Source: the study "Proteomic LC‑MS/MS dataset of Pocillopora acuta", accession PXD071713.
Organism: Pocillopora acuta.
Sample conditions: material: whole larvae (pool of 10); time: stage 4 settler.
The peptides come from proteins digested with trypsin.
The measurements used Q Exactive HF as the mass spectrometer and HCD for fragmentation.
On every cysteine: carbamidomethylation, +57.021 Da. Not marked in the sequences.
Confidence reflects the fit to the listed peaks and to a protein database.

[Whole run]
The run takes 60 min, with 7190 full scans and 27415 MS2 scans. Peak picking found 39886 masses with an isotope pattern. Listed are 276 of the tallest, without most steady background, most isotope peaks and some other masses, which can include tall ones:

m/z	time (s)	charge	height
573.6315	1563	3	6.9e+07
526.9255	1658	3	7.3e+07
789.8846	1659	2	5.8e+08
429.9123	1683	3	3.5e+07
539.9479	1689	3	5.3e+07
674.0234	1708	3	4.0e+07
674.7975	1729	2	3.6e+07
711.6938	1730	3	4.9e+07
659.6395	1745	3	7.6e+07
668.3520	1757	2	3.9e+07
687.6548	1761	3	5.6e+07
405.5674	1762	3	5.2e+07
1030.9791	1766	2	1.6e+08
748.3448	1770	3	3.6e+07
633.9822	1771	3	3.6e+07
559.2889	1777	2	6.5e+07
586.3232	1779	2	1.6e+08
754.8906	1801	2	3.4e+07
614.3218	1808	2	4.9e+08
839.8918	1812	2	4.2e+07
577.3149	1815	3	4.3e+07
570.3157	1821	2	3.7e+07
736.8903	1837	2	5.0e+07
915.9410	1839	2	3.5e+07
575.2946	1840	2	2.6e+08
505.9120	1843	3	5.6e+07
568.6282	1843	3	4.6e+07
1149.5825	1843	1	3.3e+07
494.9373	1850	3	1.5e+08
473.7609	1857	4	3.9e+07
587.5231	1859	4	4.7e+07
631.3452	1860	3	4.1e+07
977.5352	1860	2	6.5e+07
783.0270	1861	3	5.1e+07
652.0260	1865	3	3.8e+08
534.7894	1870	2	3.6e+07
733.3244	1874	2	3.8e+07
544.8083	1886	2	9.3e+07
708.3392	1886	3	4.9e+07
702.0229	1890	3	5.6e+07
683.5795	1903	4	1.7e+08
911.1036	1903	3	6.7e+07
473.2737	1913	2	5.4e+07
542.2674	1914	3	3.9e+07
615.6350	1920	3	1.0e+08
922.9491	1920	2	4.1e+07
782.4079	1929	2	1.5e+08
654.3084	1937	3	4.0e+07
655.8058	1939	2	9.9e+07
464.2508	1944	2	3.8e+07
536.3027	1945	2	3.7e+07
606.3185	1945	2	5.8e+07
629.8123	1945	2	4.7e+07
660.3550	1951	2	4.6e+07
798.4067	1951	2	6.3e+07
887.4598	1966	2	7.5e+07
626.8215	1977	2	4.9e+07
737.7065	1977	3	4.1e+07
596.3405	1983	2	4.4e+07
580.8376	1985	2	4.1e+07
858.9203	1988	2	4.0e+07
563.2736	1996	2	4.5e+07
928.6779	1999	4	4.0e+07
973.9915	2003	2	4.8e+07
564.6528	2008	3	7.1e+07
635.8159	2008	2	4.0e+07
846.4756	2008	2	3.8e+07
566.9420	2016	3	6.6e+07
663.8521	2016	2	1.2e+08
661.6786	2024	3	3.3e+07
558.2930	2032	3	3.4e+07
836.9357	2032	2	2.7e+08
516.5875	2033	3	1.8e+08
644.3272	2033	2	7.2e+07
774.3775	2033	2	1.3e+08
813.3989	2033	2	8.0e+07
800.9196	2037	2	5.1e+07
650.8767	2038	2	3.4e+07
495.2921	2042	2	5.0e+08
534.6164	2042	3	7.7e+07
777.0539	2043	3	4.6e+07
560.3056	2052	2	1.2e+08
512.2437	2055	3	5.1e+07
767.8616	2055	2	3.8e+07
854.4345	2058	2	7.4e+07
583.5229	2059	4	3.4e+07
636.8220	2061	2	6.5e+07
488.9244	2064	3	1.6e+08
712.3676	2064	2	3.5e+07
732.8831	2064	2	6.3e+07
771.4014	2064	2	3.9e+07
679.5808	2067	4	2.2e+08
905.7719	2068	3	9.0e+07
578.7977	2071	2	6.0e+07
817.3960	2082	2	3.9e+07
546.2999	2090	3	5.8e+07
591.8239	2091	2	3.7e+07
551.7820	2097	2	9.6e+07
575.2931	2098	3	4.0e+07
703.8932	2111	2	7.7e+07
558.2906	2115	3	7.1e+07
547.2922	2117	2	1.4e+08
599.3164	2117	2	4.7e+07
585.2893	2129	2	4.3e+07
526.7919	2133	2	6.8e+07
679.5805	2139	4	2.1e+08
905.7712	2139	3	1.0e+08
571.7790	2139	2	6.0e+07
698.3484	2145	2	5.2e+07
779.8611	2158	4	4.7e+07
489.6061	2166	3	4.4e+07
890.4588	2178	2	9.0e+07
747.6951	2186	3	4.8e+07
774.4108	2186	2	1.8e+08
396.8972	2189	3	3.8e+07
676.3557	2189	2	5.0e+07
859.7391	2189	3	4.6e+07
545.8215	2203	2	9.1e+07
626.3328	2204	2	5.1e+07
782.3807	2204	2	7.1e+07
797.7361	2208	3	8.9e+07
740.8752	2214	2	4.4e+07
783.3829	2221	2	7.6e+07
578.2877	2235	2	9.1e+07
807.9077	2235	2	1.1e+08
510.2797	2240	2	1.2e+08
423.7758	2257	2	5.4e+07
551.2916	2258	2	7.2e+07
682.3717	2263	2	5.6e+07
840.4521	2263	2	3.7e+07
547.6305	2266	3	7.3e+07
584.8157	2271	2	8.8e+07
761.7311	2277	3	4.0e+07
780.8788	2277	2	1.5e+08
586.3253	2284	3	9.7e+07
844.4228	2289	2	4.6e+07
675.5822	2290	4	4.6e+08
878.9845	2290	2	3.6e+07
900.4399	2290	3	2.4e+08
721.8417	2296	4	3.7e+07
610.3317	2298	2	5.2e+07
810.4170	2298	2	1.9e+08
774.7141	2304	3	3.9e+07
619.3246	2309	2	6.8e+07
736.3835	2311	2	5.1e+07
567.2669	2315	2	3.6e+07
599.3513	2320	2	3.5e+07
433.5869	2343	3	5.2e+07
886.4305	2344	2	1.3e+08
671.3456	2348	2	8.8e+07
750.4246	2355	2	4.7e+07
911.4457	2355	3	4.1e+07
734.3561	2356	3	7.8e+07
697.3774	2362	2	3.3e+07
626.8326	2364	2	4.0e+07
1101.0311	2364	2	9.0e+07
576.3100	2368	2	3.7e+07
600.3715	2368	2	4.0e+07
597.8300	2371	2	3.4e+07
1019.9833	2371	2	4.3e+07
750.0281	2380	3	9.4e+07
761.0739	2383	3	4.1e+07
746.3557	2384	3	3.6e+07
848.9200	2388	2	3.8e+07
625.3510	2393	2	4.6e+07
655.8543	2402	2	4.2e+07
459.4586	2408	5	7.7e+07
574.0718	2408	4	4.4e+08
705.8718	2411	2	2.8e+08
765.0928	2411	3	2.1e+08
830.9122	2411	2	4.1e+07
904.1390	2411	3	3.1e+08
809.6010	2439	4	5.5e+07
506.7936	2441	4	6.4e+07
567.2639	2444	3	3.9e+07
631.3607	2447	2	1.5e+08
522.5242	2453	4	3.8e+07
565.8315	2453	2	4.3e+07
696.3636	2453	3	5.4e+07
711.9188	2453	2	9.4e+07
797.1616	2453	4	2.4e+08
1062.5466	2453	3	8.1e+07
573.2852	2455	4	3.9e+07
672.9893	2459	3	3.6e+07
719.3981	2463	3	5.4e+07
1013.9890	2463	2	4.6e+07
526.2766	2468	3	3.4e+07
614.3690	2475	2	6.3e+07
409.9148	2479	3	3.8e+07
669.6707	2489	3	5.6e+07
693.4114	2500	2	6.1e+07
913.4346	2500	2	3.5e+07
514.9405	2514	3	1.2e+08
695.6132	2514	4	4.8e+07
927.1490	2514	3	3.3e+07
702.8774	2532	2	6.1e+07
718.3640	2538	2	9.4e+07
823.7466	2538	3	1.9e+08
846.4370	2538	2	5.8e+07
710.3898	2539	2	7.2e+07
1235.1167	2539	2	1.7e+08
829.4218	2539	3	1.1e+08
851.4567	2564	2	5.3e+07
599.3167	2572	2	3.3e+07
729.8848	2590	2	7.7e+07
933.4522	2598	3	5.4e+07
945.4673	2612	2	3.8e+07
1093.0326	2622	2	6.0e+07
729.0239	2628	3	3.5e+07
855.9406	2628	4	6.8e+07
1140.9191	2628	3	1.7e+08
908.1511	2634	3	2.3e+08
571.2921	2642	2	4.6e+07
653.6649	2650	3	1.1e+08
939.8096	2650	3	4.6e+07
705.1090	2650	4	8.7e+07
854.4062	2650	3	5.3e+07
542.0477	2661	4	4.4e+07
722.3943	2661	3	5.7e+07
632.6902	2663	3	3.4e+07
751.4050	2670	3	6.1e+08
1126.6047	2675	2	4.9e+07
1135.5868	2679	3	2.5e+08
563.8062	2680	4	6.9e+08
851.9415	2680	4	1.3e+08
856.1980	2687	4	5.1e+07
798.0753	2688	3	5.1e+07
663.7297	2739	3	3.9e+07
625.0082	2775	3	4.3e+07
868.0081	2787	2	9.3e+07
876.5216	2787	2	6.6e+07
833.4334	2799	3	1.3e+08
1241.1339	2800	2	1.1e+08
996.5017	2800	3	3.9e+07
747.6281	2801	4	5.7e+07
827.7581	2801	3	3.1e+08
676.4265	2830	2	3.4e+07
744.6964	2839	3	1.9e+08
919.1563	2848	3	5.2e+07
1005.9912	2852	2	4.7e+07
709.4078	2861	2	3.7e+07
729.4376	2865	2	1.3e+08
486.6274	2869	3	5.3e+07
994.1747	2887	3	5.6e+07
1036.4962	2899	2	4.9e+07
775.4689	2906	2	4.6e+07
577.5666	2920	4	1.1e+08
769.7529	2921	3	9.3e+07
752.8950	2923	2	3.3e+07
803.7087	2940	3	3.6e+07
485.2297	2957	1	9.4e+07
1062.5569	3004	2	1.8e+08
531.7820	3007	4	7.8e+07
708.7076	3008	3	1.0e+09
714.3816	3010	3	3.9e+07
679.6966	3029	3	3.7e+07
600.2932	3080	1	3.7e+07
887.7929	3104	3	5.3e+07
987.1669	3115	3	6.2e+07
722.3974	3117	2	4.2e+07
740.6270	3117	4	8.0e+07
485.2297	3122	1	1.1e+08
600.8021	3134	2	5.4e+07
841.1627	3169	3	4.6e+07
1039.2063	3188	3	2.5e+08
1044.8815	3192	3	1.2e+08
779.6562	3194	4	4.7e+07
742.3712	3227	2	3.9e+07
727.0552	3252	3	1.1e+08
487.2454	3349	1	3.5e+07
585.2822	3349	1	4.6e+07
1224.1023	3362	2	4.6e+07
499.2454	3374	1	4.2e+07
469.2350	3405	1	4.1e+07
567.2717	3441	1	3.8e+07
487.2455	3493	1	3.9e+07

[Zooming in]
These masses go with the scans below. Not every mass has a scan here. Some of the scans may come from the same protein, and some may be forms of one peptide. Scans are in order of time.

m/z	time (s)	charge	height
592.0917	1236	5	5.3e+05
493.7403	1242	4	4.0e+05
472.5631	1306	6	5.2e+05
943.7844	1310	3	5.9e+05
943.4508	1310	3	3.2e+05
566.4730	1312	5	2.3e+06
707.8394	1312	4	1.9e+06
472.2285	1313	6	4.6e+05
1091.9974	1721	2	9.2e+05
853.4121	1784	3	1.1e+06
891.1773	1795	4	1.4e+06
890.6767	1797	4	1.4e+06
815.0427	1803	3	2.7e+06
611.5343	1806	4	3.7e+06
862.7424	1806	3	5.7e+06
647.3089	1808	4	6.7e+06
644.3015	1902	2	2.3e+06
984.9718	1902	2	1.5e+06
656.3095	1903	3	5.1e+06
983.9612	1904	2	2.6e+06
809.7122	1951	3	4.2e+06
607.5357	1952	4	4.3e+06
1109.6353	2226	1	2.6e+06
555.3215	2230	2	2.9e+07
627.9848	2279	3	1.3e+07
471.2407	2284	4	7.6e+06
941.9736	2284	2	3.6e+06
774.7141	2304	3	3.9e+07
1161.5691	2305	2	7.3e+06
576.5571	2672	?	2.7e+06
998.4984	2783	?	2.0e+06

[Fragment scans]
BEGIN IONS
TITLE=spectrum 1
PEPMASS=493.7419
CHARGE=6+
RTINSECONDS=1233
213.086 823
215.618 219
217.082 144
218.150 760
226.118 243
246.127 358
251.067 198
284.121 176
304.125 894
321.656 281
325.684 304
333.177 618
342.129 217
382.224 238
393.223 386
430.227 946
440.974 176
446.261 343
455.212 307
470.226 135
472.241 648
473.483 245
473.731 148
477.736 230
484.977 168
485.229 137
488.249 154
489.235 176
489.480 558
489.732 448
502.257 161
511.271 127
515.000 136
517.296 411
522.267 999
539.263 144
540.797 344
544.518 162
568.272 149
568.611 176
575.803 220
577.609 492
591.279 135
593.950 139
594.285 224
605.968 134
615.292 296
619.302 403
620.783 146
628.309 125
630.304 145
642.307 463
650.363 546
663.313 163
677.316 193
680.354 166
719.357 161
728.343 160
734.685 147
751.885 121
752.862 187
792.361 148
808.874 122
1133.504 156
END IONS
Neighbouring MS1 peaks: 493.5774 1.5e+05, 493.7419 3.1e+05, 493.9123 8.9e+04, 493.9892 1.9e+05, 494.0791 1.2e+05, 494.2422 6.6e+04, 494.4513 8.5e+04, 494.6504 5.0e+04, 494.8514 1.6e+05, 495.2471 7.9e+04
Marked peaks:
218.150	y2 +AK
333.177	y3 +D
430.227	y4 +P
215.618	y4(2+)
642.307	y6 +PD
321.656	y6(2+)
472.241	b4
734.685	b18(3+)
455.212	b4-NH3
284.121	int PDA
342.129	int DPE
470.226	int PEDK
First choice: KIDDPEDKKPEDWDKPQHIPDPDAK isolated at M+1 (confidence 45%); else KIDDPEDKKPEDWDKPQ[Deamidated]HIPDPDAK (confidence 40%)
Deamidation and a 13C precursor both add about 1 Da.

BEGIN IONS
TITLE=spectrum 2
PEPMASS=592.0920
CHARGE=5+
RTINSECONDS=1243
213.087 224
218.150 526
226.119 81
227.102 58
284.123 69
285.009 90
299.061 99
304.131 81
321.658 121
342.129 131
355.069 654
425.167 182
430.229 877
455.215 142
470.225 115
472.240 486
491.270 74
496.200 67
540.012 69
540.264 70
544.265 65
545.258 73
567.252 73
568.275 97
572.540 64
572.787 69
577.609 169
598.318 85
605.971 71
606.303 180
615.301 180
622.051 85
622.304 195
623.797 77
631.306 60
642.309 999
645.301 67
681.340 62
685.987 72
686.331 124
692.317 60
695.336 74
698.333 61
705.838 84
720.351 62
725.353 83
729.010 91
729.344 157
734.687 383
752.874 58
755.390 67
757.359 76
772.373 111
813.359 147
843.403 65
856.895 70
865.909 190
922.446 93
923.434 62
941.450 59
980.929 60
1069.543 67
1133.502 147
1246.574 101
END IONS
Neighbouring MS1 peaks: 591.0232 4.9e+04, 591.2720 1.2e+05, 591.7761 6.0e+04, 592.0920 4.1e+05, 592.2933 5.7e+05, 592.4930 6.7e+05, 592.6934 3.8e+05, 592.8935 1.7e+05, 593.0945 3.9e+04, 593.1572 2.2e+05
Marked peaks:
218.150	y2 +AK
430.229	y4 +PD
545.258	y5 +D
642.309	y6 +P
321.658	y6(2+)
755.390	y7 +I
472.240	b4
698.333	b6 +PE
813.359	b7 +D
941.450	b8 +K
1069.543	b9 +K
705.838	b12(2+) +PED
734.687	b18(3+)
772.373	b19(3+) +I
455.215	b4-NH3
923.434	b8-H2O
213.087	int DP
226.119	int PQ
227.102	int PE
284.123	int PDA
342.129	int DPE
425.167	int PDPD
470.225	int PEDK
491.270	int KPQH
496.200	int PDPDA
598.318	int PEDKK
First choice: KIDDPEDKKPEDWDKPQHIPDPDAK (confidence 90%)

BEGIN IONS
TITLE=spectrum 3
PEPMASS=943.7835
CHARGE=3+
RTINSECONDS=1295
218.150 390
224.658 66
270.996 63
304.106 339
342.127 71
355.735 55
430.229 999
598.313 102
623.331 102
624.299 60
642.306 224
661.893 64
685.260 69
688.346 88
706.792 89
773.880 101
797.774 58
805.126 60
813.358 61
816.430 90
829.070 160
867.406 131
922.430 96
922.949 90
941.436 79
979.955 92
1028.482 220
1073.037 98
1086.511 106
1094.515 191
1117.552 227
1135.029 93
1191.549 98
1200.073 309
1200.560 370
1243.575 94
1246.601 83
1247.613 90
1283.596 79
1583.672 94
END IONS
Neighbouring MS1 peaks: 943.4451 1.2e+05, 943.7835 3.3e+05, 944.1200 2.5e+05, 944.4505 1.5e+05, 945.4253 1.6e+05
Marked peaks:
218.150	y2 +AK
430.229	y4 +PD
642.306	y6 +PD
1117.552	y10
623.331	y11(2+) +K
773.880	y13(2+) +WD
829.070	y21(3+)
867.406	y22(3+) +D
685.260	b6
813.358	b7 +K
1583.672	b13
1200.073	b20(2+)
624.299	y6-H2O
1028.482	b17-H2O(2+)
1191.549	b20-NH3(2+)
342.127	int DPE
598.313	int PEDKK
First choice: IDDPEDKKPEDWDKPQHIPDPDAK isolated at M+1 (confidence 90%)

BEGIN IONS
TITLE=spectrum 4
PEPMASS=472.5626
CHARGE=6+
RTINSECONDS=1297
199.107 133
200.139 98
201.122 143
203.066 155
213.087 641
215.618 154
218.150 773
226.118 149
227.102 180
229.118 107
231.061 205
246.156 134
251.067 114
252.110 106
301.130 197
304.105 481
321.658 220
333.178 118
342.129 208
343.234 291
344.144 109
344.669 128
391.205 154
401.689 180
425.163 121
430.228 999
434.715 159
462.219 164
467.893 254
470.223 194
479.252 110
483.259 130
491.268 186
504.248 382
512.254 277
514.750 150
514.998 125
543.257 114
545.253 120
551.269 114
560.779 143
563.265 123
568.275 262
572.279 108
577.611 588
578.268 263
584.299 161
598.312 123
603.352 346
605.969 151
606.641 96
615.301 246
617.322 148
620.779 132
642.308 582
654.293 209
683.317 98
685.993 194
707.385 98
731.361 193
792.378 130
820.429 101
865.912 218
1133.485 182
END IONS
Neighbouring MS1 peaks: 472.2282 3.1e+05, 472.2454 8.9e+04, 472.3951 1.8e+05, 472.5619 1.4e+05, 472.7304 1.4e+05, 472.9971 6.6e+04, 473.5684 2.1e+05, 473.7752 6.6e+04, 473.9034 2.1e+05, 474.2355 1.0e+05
Marked peaks:
218.150	y2 +AK
333.178	y3 +D
430.228	y4 +P
215.618	y4(2+)
545.253	y5 +D
642.308	y6 +P
321.658	y6(2+)
229.118	b2 +ID
344.144	b3 +D
200.139	y2-H2O
201.122	a2
342.129	int DPE
425.163	int PDPD
470.223	int PEDK
491.268	int KPQH
First choice: IDDPEDKKPEDWDKPQHIPDPDAK isolated at M+2 (confidence 85%)

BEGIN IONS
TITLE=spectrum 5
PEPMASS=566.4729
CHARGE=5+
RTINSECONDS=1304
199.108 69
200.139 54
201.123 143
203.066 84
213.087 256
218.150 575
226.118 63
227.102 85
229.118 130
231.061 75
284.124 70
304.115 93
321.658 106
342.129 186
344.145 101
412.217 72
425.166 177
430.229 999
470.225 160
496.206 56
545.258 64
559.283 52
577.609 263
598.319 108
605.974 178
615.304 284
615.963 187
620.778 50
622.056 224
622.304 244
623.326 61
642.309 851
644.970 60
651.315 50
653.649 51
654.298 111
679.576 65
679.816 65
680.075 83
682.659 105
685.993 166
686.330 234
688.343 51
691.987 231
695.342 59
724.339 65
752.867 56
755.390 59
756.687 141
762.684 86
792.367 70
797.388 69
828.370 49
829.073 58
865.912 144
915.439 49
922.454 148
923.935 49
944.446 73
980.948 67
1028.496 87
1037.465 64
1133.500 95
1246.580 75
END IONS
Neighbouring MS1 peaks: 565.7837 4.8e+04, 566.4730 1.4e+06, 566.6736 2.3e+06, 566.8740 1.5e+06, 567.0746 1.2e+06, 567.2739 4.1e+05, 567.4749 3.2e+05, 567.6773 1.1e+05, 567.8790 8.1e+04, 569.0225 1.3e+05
Against scan 2, this peptide measures about 128.10 Da lighter. Shared peaks include scan 2's y2, y4, y5, y6, y6(2+) and y7. Moved by the same mass, divided by the ion's charge: that scan's b4 to 344.145 (b3 here), b18(3+) to 691.987 (b17(3+) here).
Marked peaks:
218.150	y2 +AK
430.229	y4 +PD
545.258	y5 +D
642.309	y6 +P
321.658	y6(2+)
755.390	y7 +I
559.283	y10(2+) +PQH
944.446	y16(2+)
829.073	y21(3+)
229.118	b2 +ID
344.145	b3 +D
691.987	b17(3+)
200.139	y2-H2O
412.217	y4-H2O
201.123	a2
199.108	int PE-CO
203.066	int DD-CO
213.087	int DP
226.118	int PQ
227.102	int PE
231.061	int DD
284.124	int PDA
342.129	int DPE
425.166	int PDPD
470.225	int PEDK
496.206	int PDPDA
598.319	int PEDKK
688.343	int PQHIPD
First choice: IDDPEDKKPEDWDKPQHIPDPDAK (confidence 90%)

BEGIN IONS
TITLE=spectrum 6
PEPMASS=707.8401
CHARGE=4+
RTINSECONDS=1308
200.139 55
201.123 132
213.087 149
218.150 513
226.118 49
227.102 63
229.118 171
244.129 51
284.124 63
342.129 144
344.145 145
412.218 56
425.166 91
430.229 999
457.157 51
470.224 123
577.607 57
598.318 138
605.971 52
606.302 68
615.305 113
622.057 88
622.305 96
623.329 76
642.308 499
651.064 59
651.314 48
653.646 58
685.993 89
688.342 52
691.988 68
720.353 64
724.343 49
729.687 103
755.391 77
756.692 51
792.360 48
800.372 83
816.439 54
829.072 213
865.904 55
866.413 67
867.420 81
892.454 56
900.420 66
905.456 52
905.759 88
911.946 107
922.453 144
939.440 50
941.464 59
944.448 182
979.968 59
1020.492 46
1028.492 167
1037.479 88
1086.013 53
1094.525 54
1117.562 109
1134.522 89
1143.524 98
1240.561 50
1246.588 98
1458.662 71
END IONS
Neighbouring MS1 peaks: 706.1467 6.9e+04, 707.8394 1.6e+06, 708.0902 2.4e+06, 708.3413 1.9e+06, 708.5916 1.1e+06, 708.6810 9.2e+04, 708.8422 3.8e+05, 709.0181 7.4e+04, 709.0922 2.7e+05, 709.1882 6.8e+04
Same neutral mass as scan 5, in a different charge state and at about the same time. Recurring here: that scan's b3, b17(3+), y2, y4, y6, y7, y16(2+) and y21(3+).
Marked peaks:
218.150	y2 +AK
430.229	y4 +PD
642.308	y6 +PD
755.391	y7 +I
892.454	y8 +H
1117.562	y10 +PQ
623.329	y11(2+) +K
944.448	y16(2+)
829.072	y21(3+)
622.057	y21(4+)
867.420	y22(3+) +D
905.759	y23(3+) +D
229.118	b2 +ID
344.145	b3 +D
941.464	b8
1037.479	b17(2+)
691.988	b17(3+)
729.687	b18(3+) +I
800.372	b20(3+) +PD
200.139	y2-H2O
412.218	y4-H2O
201.123	a2
213.087	int DP
226.118	int PQ
227.102	int PE
244.129	int DK
284.124	int PDA
342.129	int DPE
425.166	int PDPD
457.157	int DDPE
470.224	int PEDK
598.318	int PEDKK
688.342	int PQHIPD
622.305	y21(4+) isotope
First choice: IDDPEDKKPEDWDKPQHIPDPDAK (confidence 99%)

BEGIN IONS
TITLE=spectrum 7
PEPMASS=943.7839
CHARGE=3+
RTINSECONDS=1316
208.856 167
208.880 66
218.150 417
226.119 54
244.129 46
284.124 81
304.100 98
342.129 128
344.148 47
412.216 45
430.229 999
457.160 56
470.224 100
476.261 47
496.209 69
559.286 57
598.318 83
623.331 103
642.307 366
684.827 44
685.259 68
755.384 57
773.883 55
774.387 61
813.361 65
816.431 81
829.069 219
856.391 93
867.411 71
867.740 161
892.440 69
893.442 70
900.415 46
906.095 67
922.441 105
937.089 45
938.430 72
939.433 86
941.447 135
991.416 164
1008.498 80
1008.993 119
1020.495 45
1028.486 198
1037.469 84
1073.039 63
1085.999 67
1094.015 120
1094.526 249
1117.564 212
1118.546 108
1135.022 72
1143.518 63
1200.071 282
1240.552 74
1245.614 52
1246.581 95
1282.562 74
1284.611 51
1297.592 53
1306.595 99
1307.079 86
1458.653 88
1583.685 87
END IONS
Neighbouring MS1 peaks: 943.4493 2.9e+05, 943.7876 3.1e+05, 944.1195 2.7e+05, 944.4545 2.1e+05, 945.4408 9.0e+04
Marked peaks:
218.150	y2 +AK
430.229	y4 +PD
642.307	y6 +PD
755.384	y7 +I
892.440	y8 +H
1020.495	y9 +Q
1117.564	y10 +P
559.286	y10(2+)
623.331	y11(2+) +K
773.883	y13(2+) +WD
1008.498	y17(2+)
829.069	y21(3+)
867.411	y22(3+) +D
344.148	b3 +IDD
685.259	b6 +PED
813.361	b7 +K
941.447	b8 +K
1282.562	b11 +PED
1583.685	b13 +WD
856.391	b14(2+) +K
1037.469	b17(2+) +PQH
1094.015	b18(2+) +I
1200.071	b20(2+) +PD
412.216	y4-H2O
1028.486	b17-H2O(2+)
1297.592	b22-NH3(2+)
226.119	int PQ
244.129	int DK
284.124	int PDA
342.129	int DPE
470.224	int PEDK
476.261	int PQHI
598.318	int PEDKK
774.387	y13(2+) isotope
867.740	y22(3+) isotope
893.442	y8 isotope
1008.993	y17(2+) isotope
First choice: IDDPEDKKPEDWDKPQHIPDPDAK isolated at M+1 (confidence 99%)

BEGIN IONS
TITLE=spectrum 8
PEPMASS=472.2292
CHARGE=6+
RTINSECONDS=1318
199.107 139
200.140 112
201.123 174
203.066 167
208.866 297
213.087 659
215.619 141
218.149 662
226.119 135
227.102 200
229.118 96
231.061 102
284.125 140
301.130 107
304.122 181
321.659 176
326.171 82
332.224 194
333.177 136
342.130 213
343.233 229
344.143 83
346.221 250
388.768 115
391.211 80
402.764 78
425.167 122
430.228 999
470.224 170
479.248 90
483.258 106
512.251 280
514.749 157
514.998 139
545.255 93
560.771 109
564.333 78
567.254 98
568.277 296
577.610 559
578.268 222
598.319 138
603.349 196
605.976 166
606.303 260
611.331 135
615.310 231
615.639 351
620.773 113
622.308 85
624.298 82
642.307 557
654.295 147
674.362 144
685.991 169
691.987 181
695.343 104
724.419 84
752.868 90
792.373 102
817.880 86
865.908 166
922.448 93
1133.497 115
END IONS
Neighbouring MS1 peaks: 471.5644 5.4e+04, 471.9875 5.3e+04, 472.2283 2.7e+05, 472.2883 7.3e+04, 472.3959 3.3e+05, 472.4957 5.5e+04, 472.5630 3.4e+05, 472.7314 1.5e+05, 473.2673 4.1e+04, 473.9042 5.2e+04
The same neutral mass as scan 6, at another charge and at about the same time. The peaks in common include that scan's b2, b3, b17(3+), y2, y4 and y6.
Marked peaks:
218.149	y2 +AK
333.177	y3 +D
430.228	y4 +P
215.619	y4(2+)
545.255	y5 +D
642.307	y6 +P
321.659	y6(2+)
229.118	b2 +ID
344.143	b3 +D
691.987	b17(3+)
200.140	y2-H2O
624.298	y6-H2O
201.123	a2
284.125	int PDA
326.171	int IPD
342.130	int DPE
425.167	int PDPD
470.224	int PEDK
598.319	int PEDKK
First choice: IDDPEDKKPEDWDKPQHIPDPDAK (confidence 90%)

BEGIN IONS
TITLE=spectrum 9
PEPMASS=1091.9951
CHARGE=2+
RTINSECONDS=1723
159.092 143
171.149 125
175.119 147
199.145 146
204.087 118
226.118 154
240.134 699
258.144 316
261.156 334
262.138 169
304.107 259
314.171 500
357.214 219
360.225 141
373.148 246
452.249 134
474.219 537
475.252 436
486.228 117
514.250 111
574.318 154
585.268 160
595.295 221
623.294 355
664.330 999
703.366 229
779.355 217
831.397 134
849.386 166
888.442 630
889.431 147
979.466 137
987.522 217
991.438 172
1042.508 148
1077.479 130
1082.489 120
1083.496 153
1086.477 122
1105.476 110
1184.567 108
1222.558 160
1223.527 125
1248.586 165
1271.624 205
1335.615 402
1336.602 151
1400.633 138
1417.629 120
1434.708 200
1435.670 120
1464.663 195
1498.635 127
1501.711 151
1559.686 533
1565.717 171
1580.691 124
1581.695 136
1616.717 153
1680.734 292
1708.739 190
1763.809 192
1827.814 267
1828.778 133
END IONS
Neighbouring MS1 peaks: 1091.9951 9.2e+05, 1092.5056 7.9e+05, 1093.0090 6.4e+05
Marked peaks:
262.138	y2 +DK
474.219	y4 +PD
991.438	y8
1105.476	y9 +N
1559.686	y13
373.148	b3 +GEW
486.228	b4 +I
623.294	b5 +H
849.386	b7 +PE
1077.479	b9 +ID
1417.629	b12 +NPE
1580.691	b13 +Y
1708.739	b14 +Q
1400.633	b12-NH3
595.295	a5
1082.489	p-H2O(2+)
159.092	imm(W)
1581.695	b13 isotope
First choice: GEWIHPEIDNPEYQPDDK isolated at M+1 (confidence 99%)

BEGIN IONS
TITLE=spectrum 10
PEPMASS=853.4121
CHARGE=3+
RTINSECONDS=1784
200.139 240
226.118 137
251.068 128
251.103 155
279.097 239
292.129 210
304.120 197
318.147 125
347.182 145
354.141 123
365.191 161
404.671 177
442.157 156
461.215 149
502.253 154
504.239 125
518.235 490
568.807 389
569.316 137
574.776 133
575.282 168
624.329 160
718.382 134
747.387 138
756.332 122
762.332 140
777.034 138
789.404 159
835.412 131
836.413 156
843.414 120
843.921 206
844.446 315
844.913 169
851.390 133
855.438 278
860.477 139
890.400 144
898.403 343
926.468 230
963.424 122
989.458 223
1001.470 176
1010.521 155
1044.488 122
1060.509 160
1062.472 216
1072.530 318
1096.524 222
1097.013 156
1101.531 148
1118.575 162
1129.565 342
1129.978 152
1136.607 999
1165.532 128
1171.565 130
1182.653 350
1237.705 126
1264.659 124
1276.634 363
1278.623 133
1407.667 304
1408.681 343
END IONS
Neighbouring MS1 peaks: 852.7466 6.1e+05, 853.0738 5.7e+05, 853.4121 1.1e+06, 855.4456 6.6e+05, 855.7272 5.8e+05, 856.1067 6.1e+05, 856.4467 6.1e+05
Marked peaks:
747.387	y7
860.477	y8 +I
1072.530	y10 +PD
1129.565	y11 +G
1276.634	y12 +F
1407.667	y13 +M
365.191	b3 +NIH
898.403	b8
518.235	b9(2+) +H
574.776	b10(2+) +I
1001.470	y18-NH3(2+)
347.182	b3-H2O
200.139	a2
575.282	b10(2+) isotope
1408.681	y13 isotope
First choice: NIHGDTPYHIMFGPDICGPGTKK isolated at M+3 (confidence 90%)

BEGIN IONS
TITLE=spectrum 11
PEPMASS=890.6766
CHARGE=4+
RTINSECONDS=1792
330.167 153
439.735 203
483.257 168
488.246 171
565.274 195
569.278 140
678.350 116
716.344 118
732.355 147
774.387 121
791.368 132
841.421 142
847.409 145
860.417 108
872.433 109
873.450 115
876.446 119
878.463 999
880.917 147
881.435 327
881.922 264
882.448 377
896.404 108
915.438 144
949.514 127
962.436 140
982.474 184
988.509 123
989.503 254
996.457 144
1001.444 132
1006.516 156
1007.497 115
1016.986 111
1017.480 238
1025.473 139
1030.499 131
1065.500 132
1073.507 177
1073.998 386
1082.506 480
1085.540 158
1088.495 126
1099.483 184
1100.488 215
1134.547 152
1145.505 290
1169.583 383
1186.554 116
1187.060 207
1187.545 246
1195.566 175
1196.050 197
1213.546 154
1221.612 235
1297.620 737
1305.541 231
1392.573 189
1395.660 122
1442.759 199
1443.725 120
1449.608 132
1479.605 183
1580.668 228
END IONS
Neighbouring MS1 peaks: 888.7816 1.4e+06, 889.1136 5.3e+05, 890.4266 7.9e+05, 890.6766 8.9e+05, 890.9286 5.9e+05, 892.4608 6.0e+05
Marked peaks:
878.463	y7
439.735	y7(2+)
1006.516	y8 +Q
1169.583	y9 +Y
1395.660	y11 +PE
982.474	y16(2+)
1030.499	b9
1025.473	b17(2+)
1082.506	b18(2+) +N
1195.566	b20(2+) +PE
988.509	y8-H2O
989.503	y8-NH3
860.417	y14-H2O(2+)
1016.986	b17-NH3(2+)
1073.507	b18-H2O(2+)
1073.998	b18-NH3(2+)
1186.554	b20-H2O(2+)
1187.060	b20-NH3(2+)
732.355	int PDDKLY
1017.480	b17-NH3(2+) isotope
First choice: QIDNPNYKGEWIHPEIDNPEYQPDDKLYK isolated at M+1 (confidence 85%)

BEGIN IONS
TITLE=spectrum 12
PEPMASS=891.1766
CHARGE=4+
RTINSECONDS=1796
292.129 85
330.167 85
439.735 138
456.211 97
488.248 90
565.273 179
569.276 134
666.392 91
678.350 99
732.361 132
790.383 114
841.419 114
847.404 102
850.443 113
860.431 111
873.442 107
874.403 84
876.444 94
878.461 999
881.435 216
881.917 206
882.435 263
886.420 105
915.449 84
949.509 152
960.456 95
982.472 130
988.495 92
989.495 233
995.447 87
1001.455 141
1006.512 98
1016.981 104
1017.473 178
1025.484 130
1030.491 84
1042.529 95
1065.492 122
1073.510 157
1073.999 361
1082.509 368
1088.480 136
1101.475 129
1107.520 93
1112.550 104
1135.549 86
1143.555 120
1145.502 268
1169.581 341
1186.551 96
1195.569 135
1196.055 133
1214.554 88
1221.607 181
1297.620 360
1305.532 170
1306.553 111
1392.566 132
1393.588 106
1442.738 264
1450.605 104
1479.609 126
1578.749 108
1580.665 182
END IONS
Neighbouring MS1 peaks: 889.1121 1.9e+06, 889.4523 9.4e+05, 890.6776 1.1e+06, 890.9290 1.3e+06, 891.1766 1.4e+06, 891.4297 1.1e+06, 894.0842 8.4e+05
Marked peaks:
666.392	y5
878.461	y7 +PD
439.735	y7(2+)
1006.512	y8 +Q
1169.581	y9 +Y
982.472	y16(2+)
1107.520	y18(2+) +IH
1030.491	b9
1025.484	b17(2+)
1082.509	b18(2+) +N
1195.569	b20(2+) +PE
988.495	y8-H2O
989.495	y8-NH3
860.431	y14-H2O(2+)
1578.749	b13-NH3
1016.981	b17-NH3(2+)
1073.510	b18-H2O(2+)
1073.999	b18-NH3(2+)
1186.551	b20-H2O(2+)
456.211	int PDDK
First choice: QIDNPNYKGEWIHPEIDNPEYQPDDKLYK isolated at M+3 (confidence 90%)

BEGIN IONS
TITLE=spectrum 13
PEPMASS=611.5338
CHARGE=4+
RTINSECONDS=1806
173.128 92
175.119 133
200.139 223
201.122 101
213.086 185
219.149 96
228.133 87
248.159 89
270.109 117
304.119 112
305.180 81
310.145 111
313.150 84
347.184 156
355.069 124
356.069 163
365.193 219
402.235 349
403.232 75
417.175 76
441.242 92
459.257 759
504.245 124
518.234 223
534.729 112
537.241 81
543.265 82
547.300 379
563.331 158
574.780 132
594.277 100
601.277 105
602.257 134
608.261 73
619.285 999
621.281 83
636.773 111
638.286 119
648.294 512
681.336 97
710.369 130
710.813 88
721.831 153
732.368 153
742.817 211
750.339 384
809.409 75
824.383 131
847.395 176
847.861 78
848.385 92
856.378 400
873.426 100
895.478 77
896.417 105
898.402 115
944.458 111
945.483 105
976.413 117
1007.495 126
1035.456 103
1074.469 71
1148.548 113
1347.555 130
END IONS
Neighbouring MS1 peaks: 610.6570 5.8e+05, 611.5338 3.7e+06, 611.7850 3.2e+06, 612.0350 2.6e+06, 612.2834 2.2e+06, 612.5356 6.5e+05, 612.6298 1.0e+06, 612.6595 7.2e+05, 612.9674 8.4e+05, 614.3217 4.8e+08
Marked peaks:
248.159	y2 +TK
305.180	y3 +G
402.235	y4 +P
459.257	y5 +G
619.285	y6 +C
310.145	y6(2+)
732.368	y7 +I
847.395	y8 +D
944.458	y9 +P
228.133	b2 +NI
365.193	b3 +H
537.241	b5 +GD
638.286	b6 +T
898.402	b8 +PY
1035.456	b9 +H
518.234	b9(2+)
1148.548	b10 +I
574.780	b10(2+)
648.294	b11(2+) +M[Oxidation]
721.831	b12(2+) +F
750.339	b13(2+) +G
856.378	b15(2+) +PD
441.242	y5-H2O
601.277	y6-H2O
602.257	y6-NH3
347.184	b3-H2O
847.861	b15-NH3(2+)
200.139	a2
213.086	int PD
270.109	int GPD
313.150	int GPGT
417.175	int FGPD
First choice: NIHGDTPYHIM[Oxidation]FGPDICGPGTK (confidence 99%)

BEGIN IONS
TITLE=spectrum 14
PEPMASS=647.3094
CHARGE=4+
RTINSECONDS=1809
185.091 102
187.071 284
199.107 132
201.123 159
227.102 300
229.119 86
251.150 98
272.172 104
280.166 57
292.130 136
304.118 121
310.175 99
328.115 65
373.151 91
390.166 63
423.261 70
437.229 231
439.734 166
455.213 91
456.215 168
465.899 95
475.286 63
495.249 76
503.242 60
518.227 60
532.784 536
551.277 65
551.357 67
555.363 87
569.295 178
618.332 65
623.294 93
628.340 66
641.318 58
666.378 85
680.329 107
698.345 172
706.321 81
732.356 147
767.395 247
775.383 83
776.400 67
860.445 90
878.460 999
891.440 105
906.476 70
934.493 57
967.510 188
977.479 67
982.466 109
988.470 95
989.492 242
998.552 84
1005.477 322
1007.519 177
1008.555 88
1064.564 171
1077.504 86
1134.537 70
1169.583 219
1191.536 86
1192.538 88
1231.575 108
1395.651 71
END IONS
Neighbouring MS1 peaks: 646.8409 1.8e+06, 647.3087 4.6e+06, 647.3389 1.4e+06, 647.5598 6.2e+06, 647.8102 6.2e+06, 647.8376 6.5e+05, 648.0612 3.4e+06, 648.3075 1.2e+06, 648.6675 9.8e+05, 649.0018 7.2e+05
Marked peaks:
310.175	y2 +YK
423.261	y3 +L
551.357	y4 +K
666.378	y5 +D
878.460	y7 +PD
439.734	y7(2+)
1169.583	y9 +YQ
698.345	y11(2+) +PE
465.899	y11(3+)
982.466	y16(2+)
187.071	b2 +GE
373.151	b3 +W
623.294	b5 +IH
1077.504	b9
1191.536	b10 +N
860.445	y7-H2O
989.492	y8-NH3
495.249	y8-NH3(2+)
328.115	int PDD
390.166	int PEY
437.229	int WIH
455.213	int PEID
518.227	int PEYQ
569.295	int PDDKL
732.356	int PDDKLY
1192.538	b10 isotope
First choice: GEWIHPEIDNPEYQPDDKLYK (confidence 99%)

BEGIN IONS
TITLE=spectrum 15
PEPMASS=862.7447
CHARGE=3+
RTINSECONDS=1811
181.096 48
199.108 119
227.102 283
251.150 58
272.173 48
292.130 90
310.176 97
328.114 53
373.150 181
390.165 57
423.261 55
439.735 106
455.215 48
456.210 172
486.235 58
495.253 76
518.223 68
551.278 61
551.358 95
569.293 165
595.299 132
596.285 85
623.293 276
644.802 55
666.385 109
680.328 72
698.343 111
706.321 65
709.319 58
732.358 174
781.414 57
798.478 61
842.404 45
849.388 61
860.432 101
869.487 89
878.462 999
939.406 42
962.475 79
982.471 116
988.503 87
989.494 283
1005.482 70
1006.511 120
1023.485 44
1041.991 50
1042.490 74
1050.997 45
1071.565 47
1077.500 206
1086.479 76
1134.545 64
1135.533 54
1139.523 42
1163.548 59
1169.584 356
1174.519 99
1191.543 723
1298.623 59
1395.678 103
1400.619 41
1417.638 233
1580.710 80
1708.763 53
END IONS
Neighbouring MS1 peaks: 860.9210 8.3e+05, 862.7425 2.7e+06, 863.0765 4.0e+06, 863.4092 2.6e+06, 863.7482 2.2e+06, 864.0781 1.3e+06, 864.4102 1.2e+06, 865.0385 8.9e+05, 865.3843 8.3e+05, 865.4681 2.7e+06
Same neutral mass as scan 14, in a different charge state and at about the same time. The peaks in common include scan 14's y3, y4, y5, y7, y7(2+), y9, y11(2+) and y16(2+).
Marked peaks:
310.176	y2 +YK
423.261	y3 +L
551.358	y4 +K
666.385	y5 +D
781.414	y6 +D
878.462	y7 +P
439.735	y7(2+)
1006.511	y8 +Q
1169.584	y9 +Y
1298.623	y10 +E
1395.678	y11 +P
698.343	y11(2+)
982.471	y16(2+)
1050.997	y17(2+) +H
373.150	b3 +GEW
486.235	b4 +I
623.293	b5 +H
849.388	b7 +PE
962.475	b8 +I
1077.500	b9 +D
1191.543	b10 +N
644.802	b11(2+) +P
1417.638	b12 +E
709.319	b12(2+)
1580.710	b13 +Y
1708.763	b14 +Q
988.503	y8-H2O
989.494	y8-NH3
495.253	y8-NH3(2+)
1041.991	y17-H2O(2+)
1042.490	y17-NH3(2+)
1174.519	b10-NH3
1400.619	b12-NH3
595.299	a5
1163.548	a10
199.108	int PE-CO
227.102	int PE
251.150	int IH
292.130	int YQ
328.114	int PDD
390.165	int PEY
455.215	int PEID
456.210	int PDDK
518.223	int PEYQ
569.293	int PDDKL
732.358	int PDDKLY
First choice: GEWIHPEIDNPEYQPDDKLYK (confidence 99%)

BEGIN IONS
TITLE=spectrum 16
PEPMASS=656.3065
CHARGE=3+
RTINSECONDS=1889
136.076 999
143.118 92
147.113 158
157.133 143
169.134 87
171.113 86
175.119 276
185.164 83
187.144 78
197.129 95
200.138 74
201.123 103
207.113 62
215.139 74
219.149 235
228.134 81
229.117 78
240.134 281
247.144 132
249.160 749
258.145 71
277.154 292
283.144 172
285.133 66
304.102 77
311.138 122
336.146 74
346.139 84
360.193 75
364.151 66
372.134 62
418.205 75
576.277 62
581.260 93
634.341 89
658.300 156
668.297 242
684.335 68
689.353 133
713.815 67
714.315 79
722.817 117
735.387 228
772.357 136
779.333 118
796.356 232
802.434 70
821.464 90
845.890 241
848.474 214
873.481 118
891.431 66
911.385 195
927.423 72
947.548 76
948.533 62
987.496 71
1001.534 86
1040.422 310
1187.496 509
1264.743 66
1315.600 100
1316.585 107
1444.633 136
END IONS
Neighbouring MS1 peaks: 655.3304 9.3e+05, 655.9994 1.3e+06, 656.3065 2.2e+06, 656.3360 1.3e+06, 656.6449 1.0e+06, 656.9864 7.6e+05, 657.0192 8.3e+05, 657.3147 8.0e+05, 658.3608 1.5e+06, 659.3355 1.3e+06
Marked peaks:
175.119	y1 +R
418.205	y3 +QD
581.260	y4 +Y
668.297	y5 +S
796.356	y6 +Q
911.385	y7 +D
1040.422	y8 +E
1187.496	y9 +F
1315.600	y10 +K
658.300	y10(2+)
1444.633	y11 +E
722.817	y11(2+)
772.357	y12(2+) +V
845.890	y13(2+) +F
927.423	y14(2+) +Y
277.154	b2 +IY
779.333	y6-NH3
713.815	y11-H2O(2+)
714.315	y11-NH3(2+)
249.160	a2
201.123	int VE-CO
219.149	int FV-CO
229.117	int VE
240.134	int EK-H2O
247.144	int FV
258.145	int EK
283.144	int YF-CO
311.138	int YF
136.076	imm(Y)
First choice: IYFVEKFEDQSYQDR (confidence 90%)

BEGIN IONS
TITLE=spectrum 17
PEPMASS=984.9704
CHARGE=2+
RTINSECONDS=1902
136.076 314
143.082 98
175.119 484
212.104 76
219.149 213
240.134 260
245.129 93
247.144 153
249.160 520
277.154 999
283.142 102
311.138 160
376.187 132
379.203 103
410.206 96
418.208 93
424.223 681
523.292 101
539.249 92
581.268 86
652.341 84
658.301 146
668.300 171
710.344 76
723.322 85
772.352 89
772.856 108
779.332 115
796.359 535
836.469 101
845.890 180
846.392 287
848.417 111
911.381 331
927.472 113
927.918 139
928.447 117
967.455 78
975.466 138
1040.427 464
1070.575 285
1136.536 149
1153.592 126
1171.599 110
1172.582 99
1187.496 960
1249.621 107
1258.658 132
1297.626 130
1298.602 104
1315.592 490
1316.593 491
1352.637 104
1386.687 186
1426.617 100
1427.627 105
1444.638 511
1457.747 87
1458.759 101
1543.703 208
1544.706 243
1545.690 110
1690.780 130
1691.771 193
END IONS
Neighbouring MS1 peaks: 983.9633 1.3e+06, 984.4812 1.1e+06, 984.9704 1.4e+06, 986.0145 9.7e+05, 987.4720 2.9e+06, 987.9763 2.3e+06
Marked peaks:
175.119	y1 +R
418.208	y3 +QD
581.268	y4 +Y
668.300	y5 +S
796.359	y6 +Q
911.381	y7 +D
1040.427	y8 +E
1187.496	y9 +F
1315.592	y10 +K
658.301	y10(2+)
1444.638	y11 +E
1543.703	y12 +V
772.352	y12(2+)
1690.780	y13 +F
845.890	y13(2+)
277.154	b2 +IY
424.223	b3 +F
523.292	b4 +V
652.341	b5 +E
779.332	y6-NH3
1426.617	y11-H2O
249.160	a2
219.149	int FV-CO
247.144	int FV
283.142	int YF-CO
311.138	int YF
376.187	int FVE
410.206	int YFV
539.249	int YFVE
136.076	imm(Y)
772.856	y12(2+) isotope
846.392	y13(2+) isotope
1316.593	y10 isotope
1427.627	y11-H2O isotope
1544.706	y12 isotope
1691.771	y13 isotope
First choice: IYFVEKFEDQSYQDR isolated at M+2 (confidence 99%)

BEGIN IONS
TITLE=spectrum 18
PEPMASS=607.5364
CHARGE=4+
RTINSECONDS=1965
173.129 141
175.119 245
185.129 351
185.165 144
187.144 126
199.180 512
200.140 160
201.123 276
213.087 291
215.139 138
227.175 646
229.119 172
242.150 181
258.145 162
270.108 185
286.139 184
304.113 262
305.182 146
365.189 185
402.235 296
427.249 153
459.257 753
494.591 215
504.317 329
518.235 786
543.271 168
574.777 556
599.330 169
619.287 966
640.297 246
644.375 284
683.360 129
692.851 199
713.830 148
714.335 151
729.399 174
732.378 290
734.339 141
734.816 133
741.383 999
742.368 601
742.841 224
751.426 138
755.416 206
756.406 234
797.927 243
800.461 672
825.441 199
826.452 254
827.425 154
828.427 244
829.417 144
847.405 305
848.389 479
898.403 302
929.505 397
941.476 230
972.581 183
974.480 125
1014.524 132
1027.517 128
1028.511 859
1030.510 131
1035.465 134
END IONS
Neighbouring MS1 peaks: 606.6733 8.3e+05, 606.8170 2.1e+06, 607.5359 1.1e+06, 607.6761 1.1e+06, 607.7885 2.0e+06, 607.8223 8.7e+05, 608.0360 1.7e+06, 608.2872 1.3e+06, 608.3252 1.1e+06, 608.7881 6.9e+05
Compared with scan 13, this peptide measures about 15.99 Da lighter. Recurring here: that scan's b9(2+), b10(2+), y3, y4, y5, y6, y7 and y8. Shifted by that mass, divided by the ion's charge: that scan's b11(2+) to 640.297, b12(2+) to 713.830, b15(2+) to 848.389.
Marked peaks:
305.182	y3 +GTK
402.235	y4 +P
459.257	y5 +G
619.287	y6 +C
732.378	y7 +I
847.405	y8 +D
365.189	b3 +NIH
898.403	b8
1035.465	b9 +H
518.235	b9(2+)
574.777	b10(2+) +I
640.297	b11(2+) +M
713.830	b12(2+) +F
848.389	b15(2+) +GPD
200.140	a2
270.108	int GPD
714.335	b12(2+) isotope
First choice: NIHGDTPYHIMFGPDICGPGTK (confidence 99%)

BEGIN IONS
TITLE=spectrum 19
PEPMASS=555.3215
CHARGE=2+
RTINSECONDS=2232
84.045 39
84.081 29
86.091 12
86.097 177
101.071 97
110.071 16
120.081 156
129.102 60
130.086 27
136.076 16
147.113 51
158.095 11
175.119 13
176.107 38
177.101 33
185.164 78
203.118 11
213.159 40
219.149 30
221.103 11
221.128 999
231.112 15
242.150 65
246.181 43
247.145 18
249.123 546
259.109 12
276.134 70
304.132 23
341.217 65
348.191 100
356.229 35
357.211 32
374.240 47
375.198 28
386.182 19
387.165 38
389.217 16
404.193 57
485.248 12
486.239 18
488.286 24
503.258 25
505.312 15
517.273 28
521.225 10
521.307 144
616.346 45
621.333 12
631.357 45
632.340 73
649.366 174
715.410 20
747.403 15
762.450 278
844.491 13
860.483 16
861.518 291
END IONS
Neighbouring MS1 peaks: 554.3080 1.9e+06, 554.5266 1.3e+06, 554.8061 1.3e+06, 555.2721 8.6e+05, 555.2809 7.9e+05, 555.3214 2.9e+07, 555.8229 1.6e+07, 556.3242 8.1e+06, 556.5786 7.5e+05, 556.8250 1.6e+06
Marked peaks:
147.113	y1 +K
246.181	y2 +V
374.240	y3 +Q
521.307	y4 +F
649.366	y5 +Q
762.450	y6 +I
861.518	y7 +V
249.123	b2 +TF
348.191	b3 +V
129.102	y1-H2O
130.086	y1-NH3
356.229	y3-H2O
357.211	y3-NH3
632.340	y5-NH3
844.491	y7-NH3
231.112	b2-H2O
221.128	a2
185.164	int VI-CO
213.159	int VI
219.149	int FV-CO
242.150	int IQ
247.145	int FV
276.134	int QF
341.217	int VIQ
389.217	int IQF
404.193	int QFQ
488.286	int FVIQ
503.258	int QFQV
517.273	int IQFQ
84.045	imm(Q-NH3)
84.081	imm(K-NH3)
86.097	imm(L/I)
101.071	imm(Q)
120.081	imm(F)
First choice: TFVIQFQVK (confidence 99%)

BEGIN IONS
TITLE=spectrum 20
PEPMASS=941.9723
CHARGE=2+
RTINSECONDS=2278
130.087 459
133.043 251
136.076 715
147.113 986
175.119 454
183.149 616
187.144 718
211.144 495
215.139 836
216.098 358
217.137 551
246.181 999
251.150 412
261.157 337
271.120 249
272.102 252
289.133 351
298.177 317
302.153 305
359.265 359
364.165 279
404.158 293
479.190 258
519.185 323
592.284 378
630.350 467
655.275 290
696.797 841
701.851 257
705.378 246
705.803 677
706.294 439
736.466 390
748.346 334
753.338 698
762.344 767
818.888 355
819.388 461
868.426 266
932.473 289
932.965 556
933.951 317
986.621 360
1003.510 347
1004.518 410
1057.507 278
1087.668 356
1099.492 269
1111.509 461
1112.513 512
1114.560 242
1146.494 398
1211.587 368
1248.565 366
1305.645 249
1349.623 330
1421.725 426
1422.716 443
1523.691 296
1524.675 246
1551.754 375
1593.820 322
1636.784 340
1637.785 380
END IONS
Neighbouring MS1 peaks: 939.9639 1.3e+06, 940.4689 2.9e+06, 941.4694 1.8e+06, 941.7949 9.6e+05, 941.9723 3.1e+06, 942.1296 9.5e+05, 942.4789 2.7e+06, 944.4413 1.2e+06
Marked peaks:
147.113	y1 +K
246.181	y2 +V
359.265	y3 +I
736.466	y6 +YTL
986.621	y8 +HL
1087.668	y9 +T
1593.820	y13
289.133	b2 +CK
404.158	b3 +D
519.185	b4 +D
1146.494	b9
655.275	b10(2+) +Y
705.803	b11(2+) +T
1523.691	b12 +L
762.344	b12(2+)
1636.784	b13 +I
818.888	b13(2+)
868.426	b14(2+) +V
130.087	y1-NH3
271.120	b2-H2O
272.102	b2-NH3
696.797	b11-H2O(2+)
753.338	b12-H2O(2+)
133.043	a1
932.473	p-H2O(2+)
932.965	p-NH3(2+)
187.144	int TL-CO
215.139	int TL
251.150	int HL
136.076	imm(Y)
819.388	b13(2+) isotope
1637.785	b13 isotope
First choice: CKDDEFTHLYTLIVK isolated at M+1 (confidence 99%)

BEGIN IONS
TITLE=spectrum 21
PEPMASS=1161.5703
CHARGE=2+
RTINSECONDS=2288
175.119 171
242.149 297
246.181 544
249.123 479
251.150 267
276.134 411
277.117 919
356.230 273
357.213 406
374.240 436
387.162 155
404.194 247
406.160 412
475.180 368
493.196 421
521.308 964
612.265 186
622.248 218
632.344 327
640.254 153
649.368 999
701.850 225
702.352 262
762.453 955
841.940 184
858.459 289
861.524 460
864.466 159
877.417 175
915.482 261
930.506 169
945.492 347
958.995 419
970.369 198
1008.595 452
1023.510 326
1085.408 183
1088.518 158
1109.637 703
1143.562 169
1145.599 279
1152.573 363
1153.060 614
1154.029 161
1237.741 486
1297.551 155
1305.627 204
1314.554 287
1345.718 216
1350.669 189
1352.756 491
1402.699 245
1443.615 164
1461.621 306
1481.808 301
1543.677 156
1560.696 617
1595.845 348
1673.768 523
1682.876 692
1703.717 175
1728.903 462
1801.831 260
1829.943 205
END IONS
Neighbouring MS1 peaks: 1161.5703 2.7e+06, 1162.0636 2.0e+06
Relative to scan 19, this peptide measures about 1212.50 Da heavier. Shared peaks include that scan's y2, y3, y4, y5, y6 and y7. Shifted by that mass: that scan's b2 to 1461.621 (b12 here), b3 to 1560.696 (b13 here).
Marked peaks:
246.181	y2 +VK
374.240	y3 +Q
521.308	y4 +F
649.368	y5 +Q
762.453	y6 +I
861.524	y7 +V
1008.595	y8 +F
1109.637	y9 +T
1237.741	y10 +K
1352.756	y11 +D
1481.808	y12 +E
1595.845	y13 +N
1682.876	y14 +S
841.940	y14(2+)
1829.943	y15 +F
915.482	y15(2+)
958.995	y16(2+) +S
1023.510	y17(2+) +E
277.117	b2 +FE
406.160	b3 +E
493.196	b4 +S
640.254	b5 +F
970.369	b8 +SNE
1085.408	b9 +D
1314.554	b11 +KT
1461.621	b12 +F
1560.696	b13 +V
1673.768	b14 +I
1801.831	b15 +Q
1088.518	b18(2+) +FQV
356.230	y3-H2O
357.213	y3-NH3
632.344	y5-NH3
475.180	b4-H2O
622.248	b5-H2O
1443.615	b12-H2O
1543.677	b13-NH3
249.123	a2
612.265	a5
1152.573	p-H2O(2+)
1153.060	p-NH3(2+)
242.149	int IQ
276.134	int QF
404.194	int QFQ
First choice: FEESFSNEDKTFVIQFQVK (confidence 99%)

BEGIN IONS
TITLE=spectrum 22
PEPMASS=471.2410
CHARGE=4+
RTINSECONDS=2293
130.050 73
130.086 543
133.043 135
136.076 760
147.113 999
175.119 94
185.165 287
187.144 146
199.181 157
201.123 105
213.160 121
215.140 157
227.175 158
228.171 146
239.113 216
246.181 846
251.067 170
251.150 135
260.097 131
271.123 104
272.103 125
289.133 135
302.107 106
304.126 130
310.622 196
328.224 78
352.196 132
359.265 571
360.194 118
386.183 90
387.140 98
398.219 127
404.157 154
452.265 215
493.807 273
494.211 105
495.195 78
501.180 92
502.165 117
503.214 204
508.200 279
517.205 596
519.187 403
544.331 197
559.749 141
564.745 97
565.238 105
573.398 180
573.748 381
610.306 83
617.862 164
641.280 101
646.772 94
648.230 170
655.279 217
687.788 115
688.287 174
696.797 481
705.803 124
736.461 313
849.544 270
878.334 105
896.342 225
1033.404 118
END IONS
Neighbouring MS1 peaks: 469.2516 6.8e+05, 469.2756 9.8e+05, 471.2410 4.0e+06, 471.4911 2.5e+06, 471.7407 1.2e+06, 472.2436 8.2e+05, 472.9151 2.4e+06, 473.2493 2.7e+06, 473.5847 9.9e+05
Marked peaks:
147.113	y1 +K
246.181	y2 +V
359.265	y3 +I
573.398	y5 +TL
736.461	y6 +Y
849.544	y7 +L
493.807	y8(2+) +H
544.331	y9(2+) +T
617.862	y10(2+) +F
289.133	b2 +CK
404.157	b3 +D
519.187	b4 +D
260.097	b4(2+)
648.230	b5 +E
896.342	b7 +FT
1033.404	b8 +H
517.205	b8(2+)
573.748	b9(2+) +L
655.279	b10(2+) +Y
705.803	b11(2+) +T
130.086	y1-NH3
228.171	y2-H2O
271.123	b2-H2O
272.103	b2-NH3
501.180	b4-H2O
502.165	b4-NH3
878.334	b7-H2O
508.200	b8-H2O(2+)
564.745	b9-H2O(2+)
565.238	b9-NH3(2+)
646.772	b10-NH3(2+)
696.797	b11-H2O(2+)
133.043	a1
185.165	int IV-CO
187.144	int TL-CO
199.181	int LI-CO
213.160	int IV
215.140	int TL
227.175	int LI
239.113	int TH
251.150	int HL
328.224	int TLI
352.196	int THL
386.183	int FTH
136.076	imm(Y)
First choice: CKDDEFTHLYTLIVK (confidence 99%)

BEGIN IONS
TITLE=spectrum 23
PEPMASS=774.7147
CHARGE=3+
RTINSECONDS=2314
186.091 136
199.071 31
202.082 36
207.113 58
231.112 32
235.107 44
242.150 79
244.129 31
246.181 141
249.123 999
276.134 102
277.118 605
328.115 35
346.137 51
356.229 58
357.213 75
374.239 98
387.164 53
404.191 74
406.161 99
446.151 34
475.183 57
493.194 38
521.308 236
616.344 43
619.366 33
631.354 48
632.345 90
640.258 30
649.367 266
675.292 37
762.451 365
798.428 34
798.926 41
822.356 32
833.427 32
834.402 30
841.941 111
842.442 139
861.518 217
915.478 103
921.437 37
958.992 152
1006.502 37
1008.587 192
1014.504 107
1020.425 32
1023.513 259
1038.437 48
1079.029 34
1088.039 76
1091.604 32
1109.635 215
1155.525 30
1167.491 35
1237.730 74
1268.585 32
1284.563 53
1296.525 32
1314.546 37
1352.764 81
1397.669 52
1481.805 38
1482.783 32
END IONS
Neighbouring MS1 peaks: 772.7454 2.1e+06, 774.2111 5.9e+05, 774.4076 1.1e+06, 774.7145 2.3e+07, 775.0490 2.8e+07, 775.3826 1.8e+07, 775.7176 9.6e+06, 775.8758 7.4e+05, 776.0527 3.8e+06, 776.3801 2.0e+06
Same neutral mass as scan 21, at another charge and at about the same time. The peaks in common include that scan's y9, y10, y11, y12, y14(2+), y15(2+), y16(2+) and y17(2+).
Marked peaks:
246.181	y2 +VK
374.239	y3 +Q
521.308	y4 +F
649.367	y5 +Q
762.451	y6 +I
861.518	y7 +V
1008.587	y8 +F
1109.635	y9 +T
1237.730	y10 +K
619.366	y10(2+)
1352.764	y11 +D
1481.805	y12 +E
798.428	y13(2+) +N
841.941	y14(2+) +S
915.478	y15(2+) +F
958.992	y16(2+) +S
1023.513	y17(2+) +E
1088.039	y18(2+) +E
277.118	b2 +FE
406.161	b3 +E
493.194	b4 +S
640.258	b5 +F
1314.546	b11
356.229	y3-H2O
357.213	y3-NH3
632.345	y5-NH3
833.427	y14-NH3(2+)
1014.504	y17-H2O(2+)
1079.029	y18-H2O(2+)
475.183	b4-H2O
249.123	a2
202.082	int SN
207.113	int SF-CO
235.107	int SF
242.150	int IQ
244.129	int DK
276.134	int QF
404.191	int QFQ
446.151	int SNED
798.926	y13(2+) isotope
842.442	y14(2+) isotope
First choice: FEESFSNEDKTFVIQFQVK (confidence 99%)

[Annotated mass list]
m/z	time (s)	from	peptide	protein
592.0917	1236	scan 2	KIDDPEDKKPEDWDKPQHIPDPDAK	Calreticulin (A0A3M6TB88)
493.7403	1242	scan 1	KIDDPEDKKPEDWDKPQHIPDPDAK isolated at M+1 (uncertain)	Calreticulin (A0A3M6TB88)
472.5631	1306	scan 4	IDDPEDKKPEDWDKPQHIPDPDAK isolated at M+2	Calreticulin (A0A3M6TB88)
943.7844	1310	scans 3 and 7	IDDPEDKKPEDWDKPQHIPDPDAK isolated at M+1	Calreticulin (A0A3M6TB88)
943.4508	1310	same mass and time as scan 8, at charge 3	IDDPEDKKPEDWDKPQHIPDPDAK	Calreticulin (A0A3M6TB88)
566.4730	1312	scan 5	IDDPEDKKPEDWDKPQHIPDPDAK	Calreticulin (A0A3M6TB88)
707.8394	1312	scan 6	IDDPEDKKPEDWDKPQHIPDPDAK	Calreticulin (A0A3M6TB88)
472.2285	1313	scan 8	IDDPEDKKPEDWDKPQHIPDPDAK	Calreticulin (A0A3M6TB88)
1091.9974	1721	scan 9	GEWIHPEIDNPEYQPDDK isolated at M+1	Calreticulin (A0A3M6TB88)
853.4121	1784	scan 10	NIHGDTPYHIMFGPDICGPGTKK isolated at M+3	Calreticulin (A0A3M6TB88)
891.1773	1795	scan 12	QIDNPNYKGEWIHPEIDNPEYQPDDKLYK isolated at M+3	Calreticulin (A0A3M6TB88)
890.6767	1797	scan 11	QIDNPNYKGEWIHPEIDNPEYQPDDKLYK isolated at M+1	Calreticulin (A0A3M6TB88)
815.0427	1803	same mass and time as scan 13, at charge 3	NIHGDTPYHIM[Oxidation]FGPDICGPGTK	Calreticulin (A0A3M6TB88)
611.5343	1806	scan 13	NIHGDTPYHIM[Oxidation]FGPDICGPGTK	Calreticulin (A0A3M6TB88)
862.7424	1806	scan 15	GEWIHPEIDNPEYQPDDKLYK	Calreticulin (A0A3M6TB88)
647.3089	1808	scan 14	GEWIHPEIDNPEYQPDDKLYK	Calreticulin (A0A3M6TB88)
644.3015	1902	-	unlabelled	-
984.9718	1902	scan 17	IYFVEKFEDQSYQDR isolated at M+2	Calreticulin (A0A3M6TB88)
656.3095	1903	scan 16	IYFVEKFEDQSYQDR	Calreticulin (A0A3M6TB88)
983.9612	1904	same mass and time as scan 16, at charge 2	IYFVEKFEDQSYQDR	Calreticulin (A0A3M6TB88)
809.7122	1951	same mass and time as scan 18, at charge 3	NIHGDTPYHIMFGPDICGPGTK	Calreticulin (A0A3M6TB88)
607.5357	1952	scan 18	NIHGDTPYHIMFGPDICGPGTK	Calreticulin (A0A3M6TB88)
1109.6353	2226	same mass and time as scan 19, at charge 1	TFVIQFQVK	Calreticulin (A0A3M6TB88)
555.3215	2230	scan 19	TFVIQFQVK	Calreticulin (A0A3M6TB88)
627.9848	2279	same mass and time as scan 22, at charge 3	CKDDEFTHLYTLIVK	Calreticulin (A0A3M6TB88)
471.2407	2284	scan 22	CKDDEFTHLYTLIVK	Calreticulin (A0A3M6TB88)
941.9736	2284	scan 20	CKDDEFTHLYTLIVK isolated at M+1	Calreticulin (A0A3M6TB88)
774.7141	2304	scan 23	FEESFSNEDKTFVIQFQVK	Calreticulin (A0A3M6TB88)
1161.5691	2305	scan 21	FEESFSNEDKTFVIQFQVK	Calreticulin (A0A3M6TB88)
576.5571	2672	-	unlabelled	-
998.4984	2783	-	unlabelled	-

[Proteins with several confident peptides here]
- Scans 1, 2, 3, 4, 5, 6, 7, 8, 9, 10, 11, 12, 13, 14, 15, 16, 17, 18, 19, 20, 21, 22 and 23: 11 peptides of Calreticulin (pdam_00005910, A0A3M6TB88, Pocillopora damicornis). These scans cover residues 22-36, 82-100, 123-145, 165-179, 226-250 and 281-309 of its 439 residues.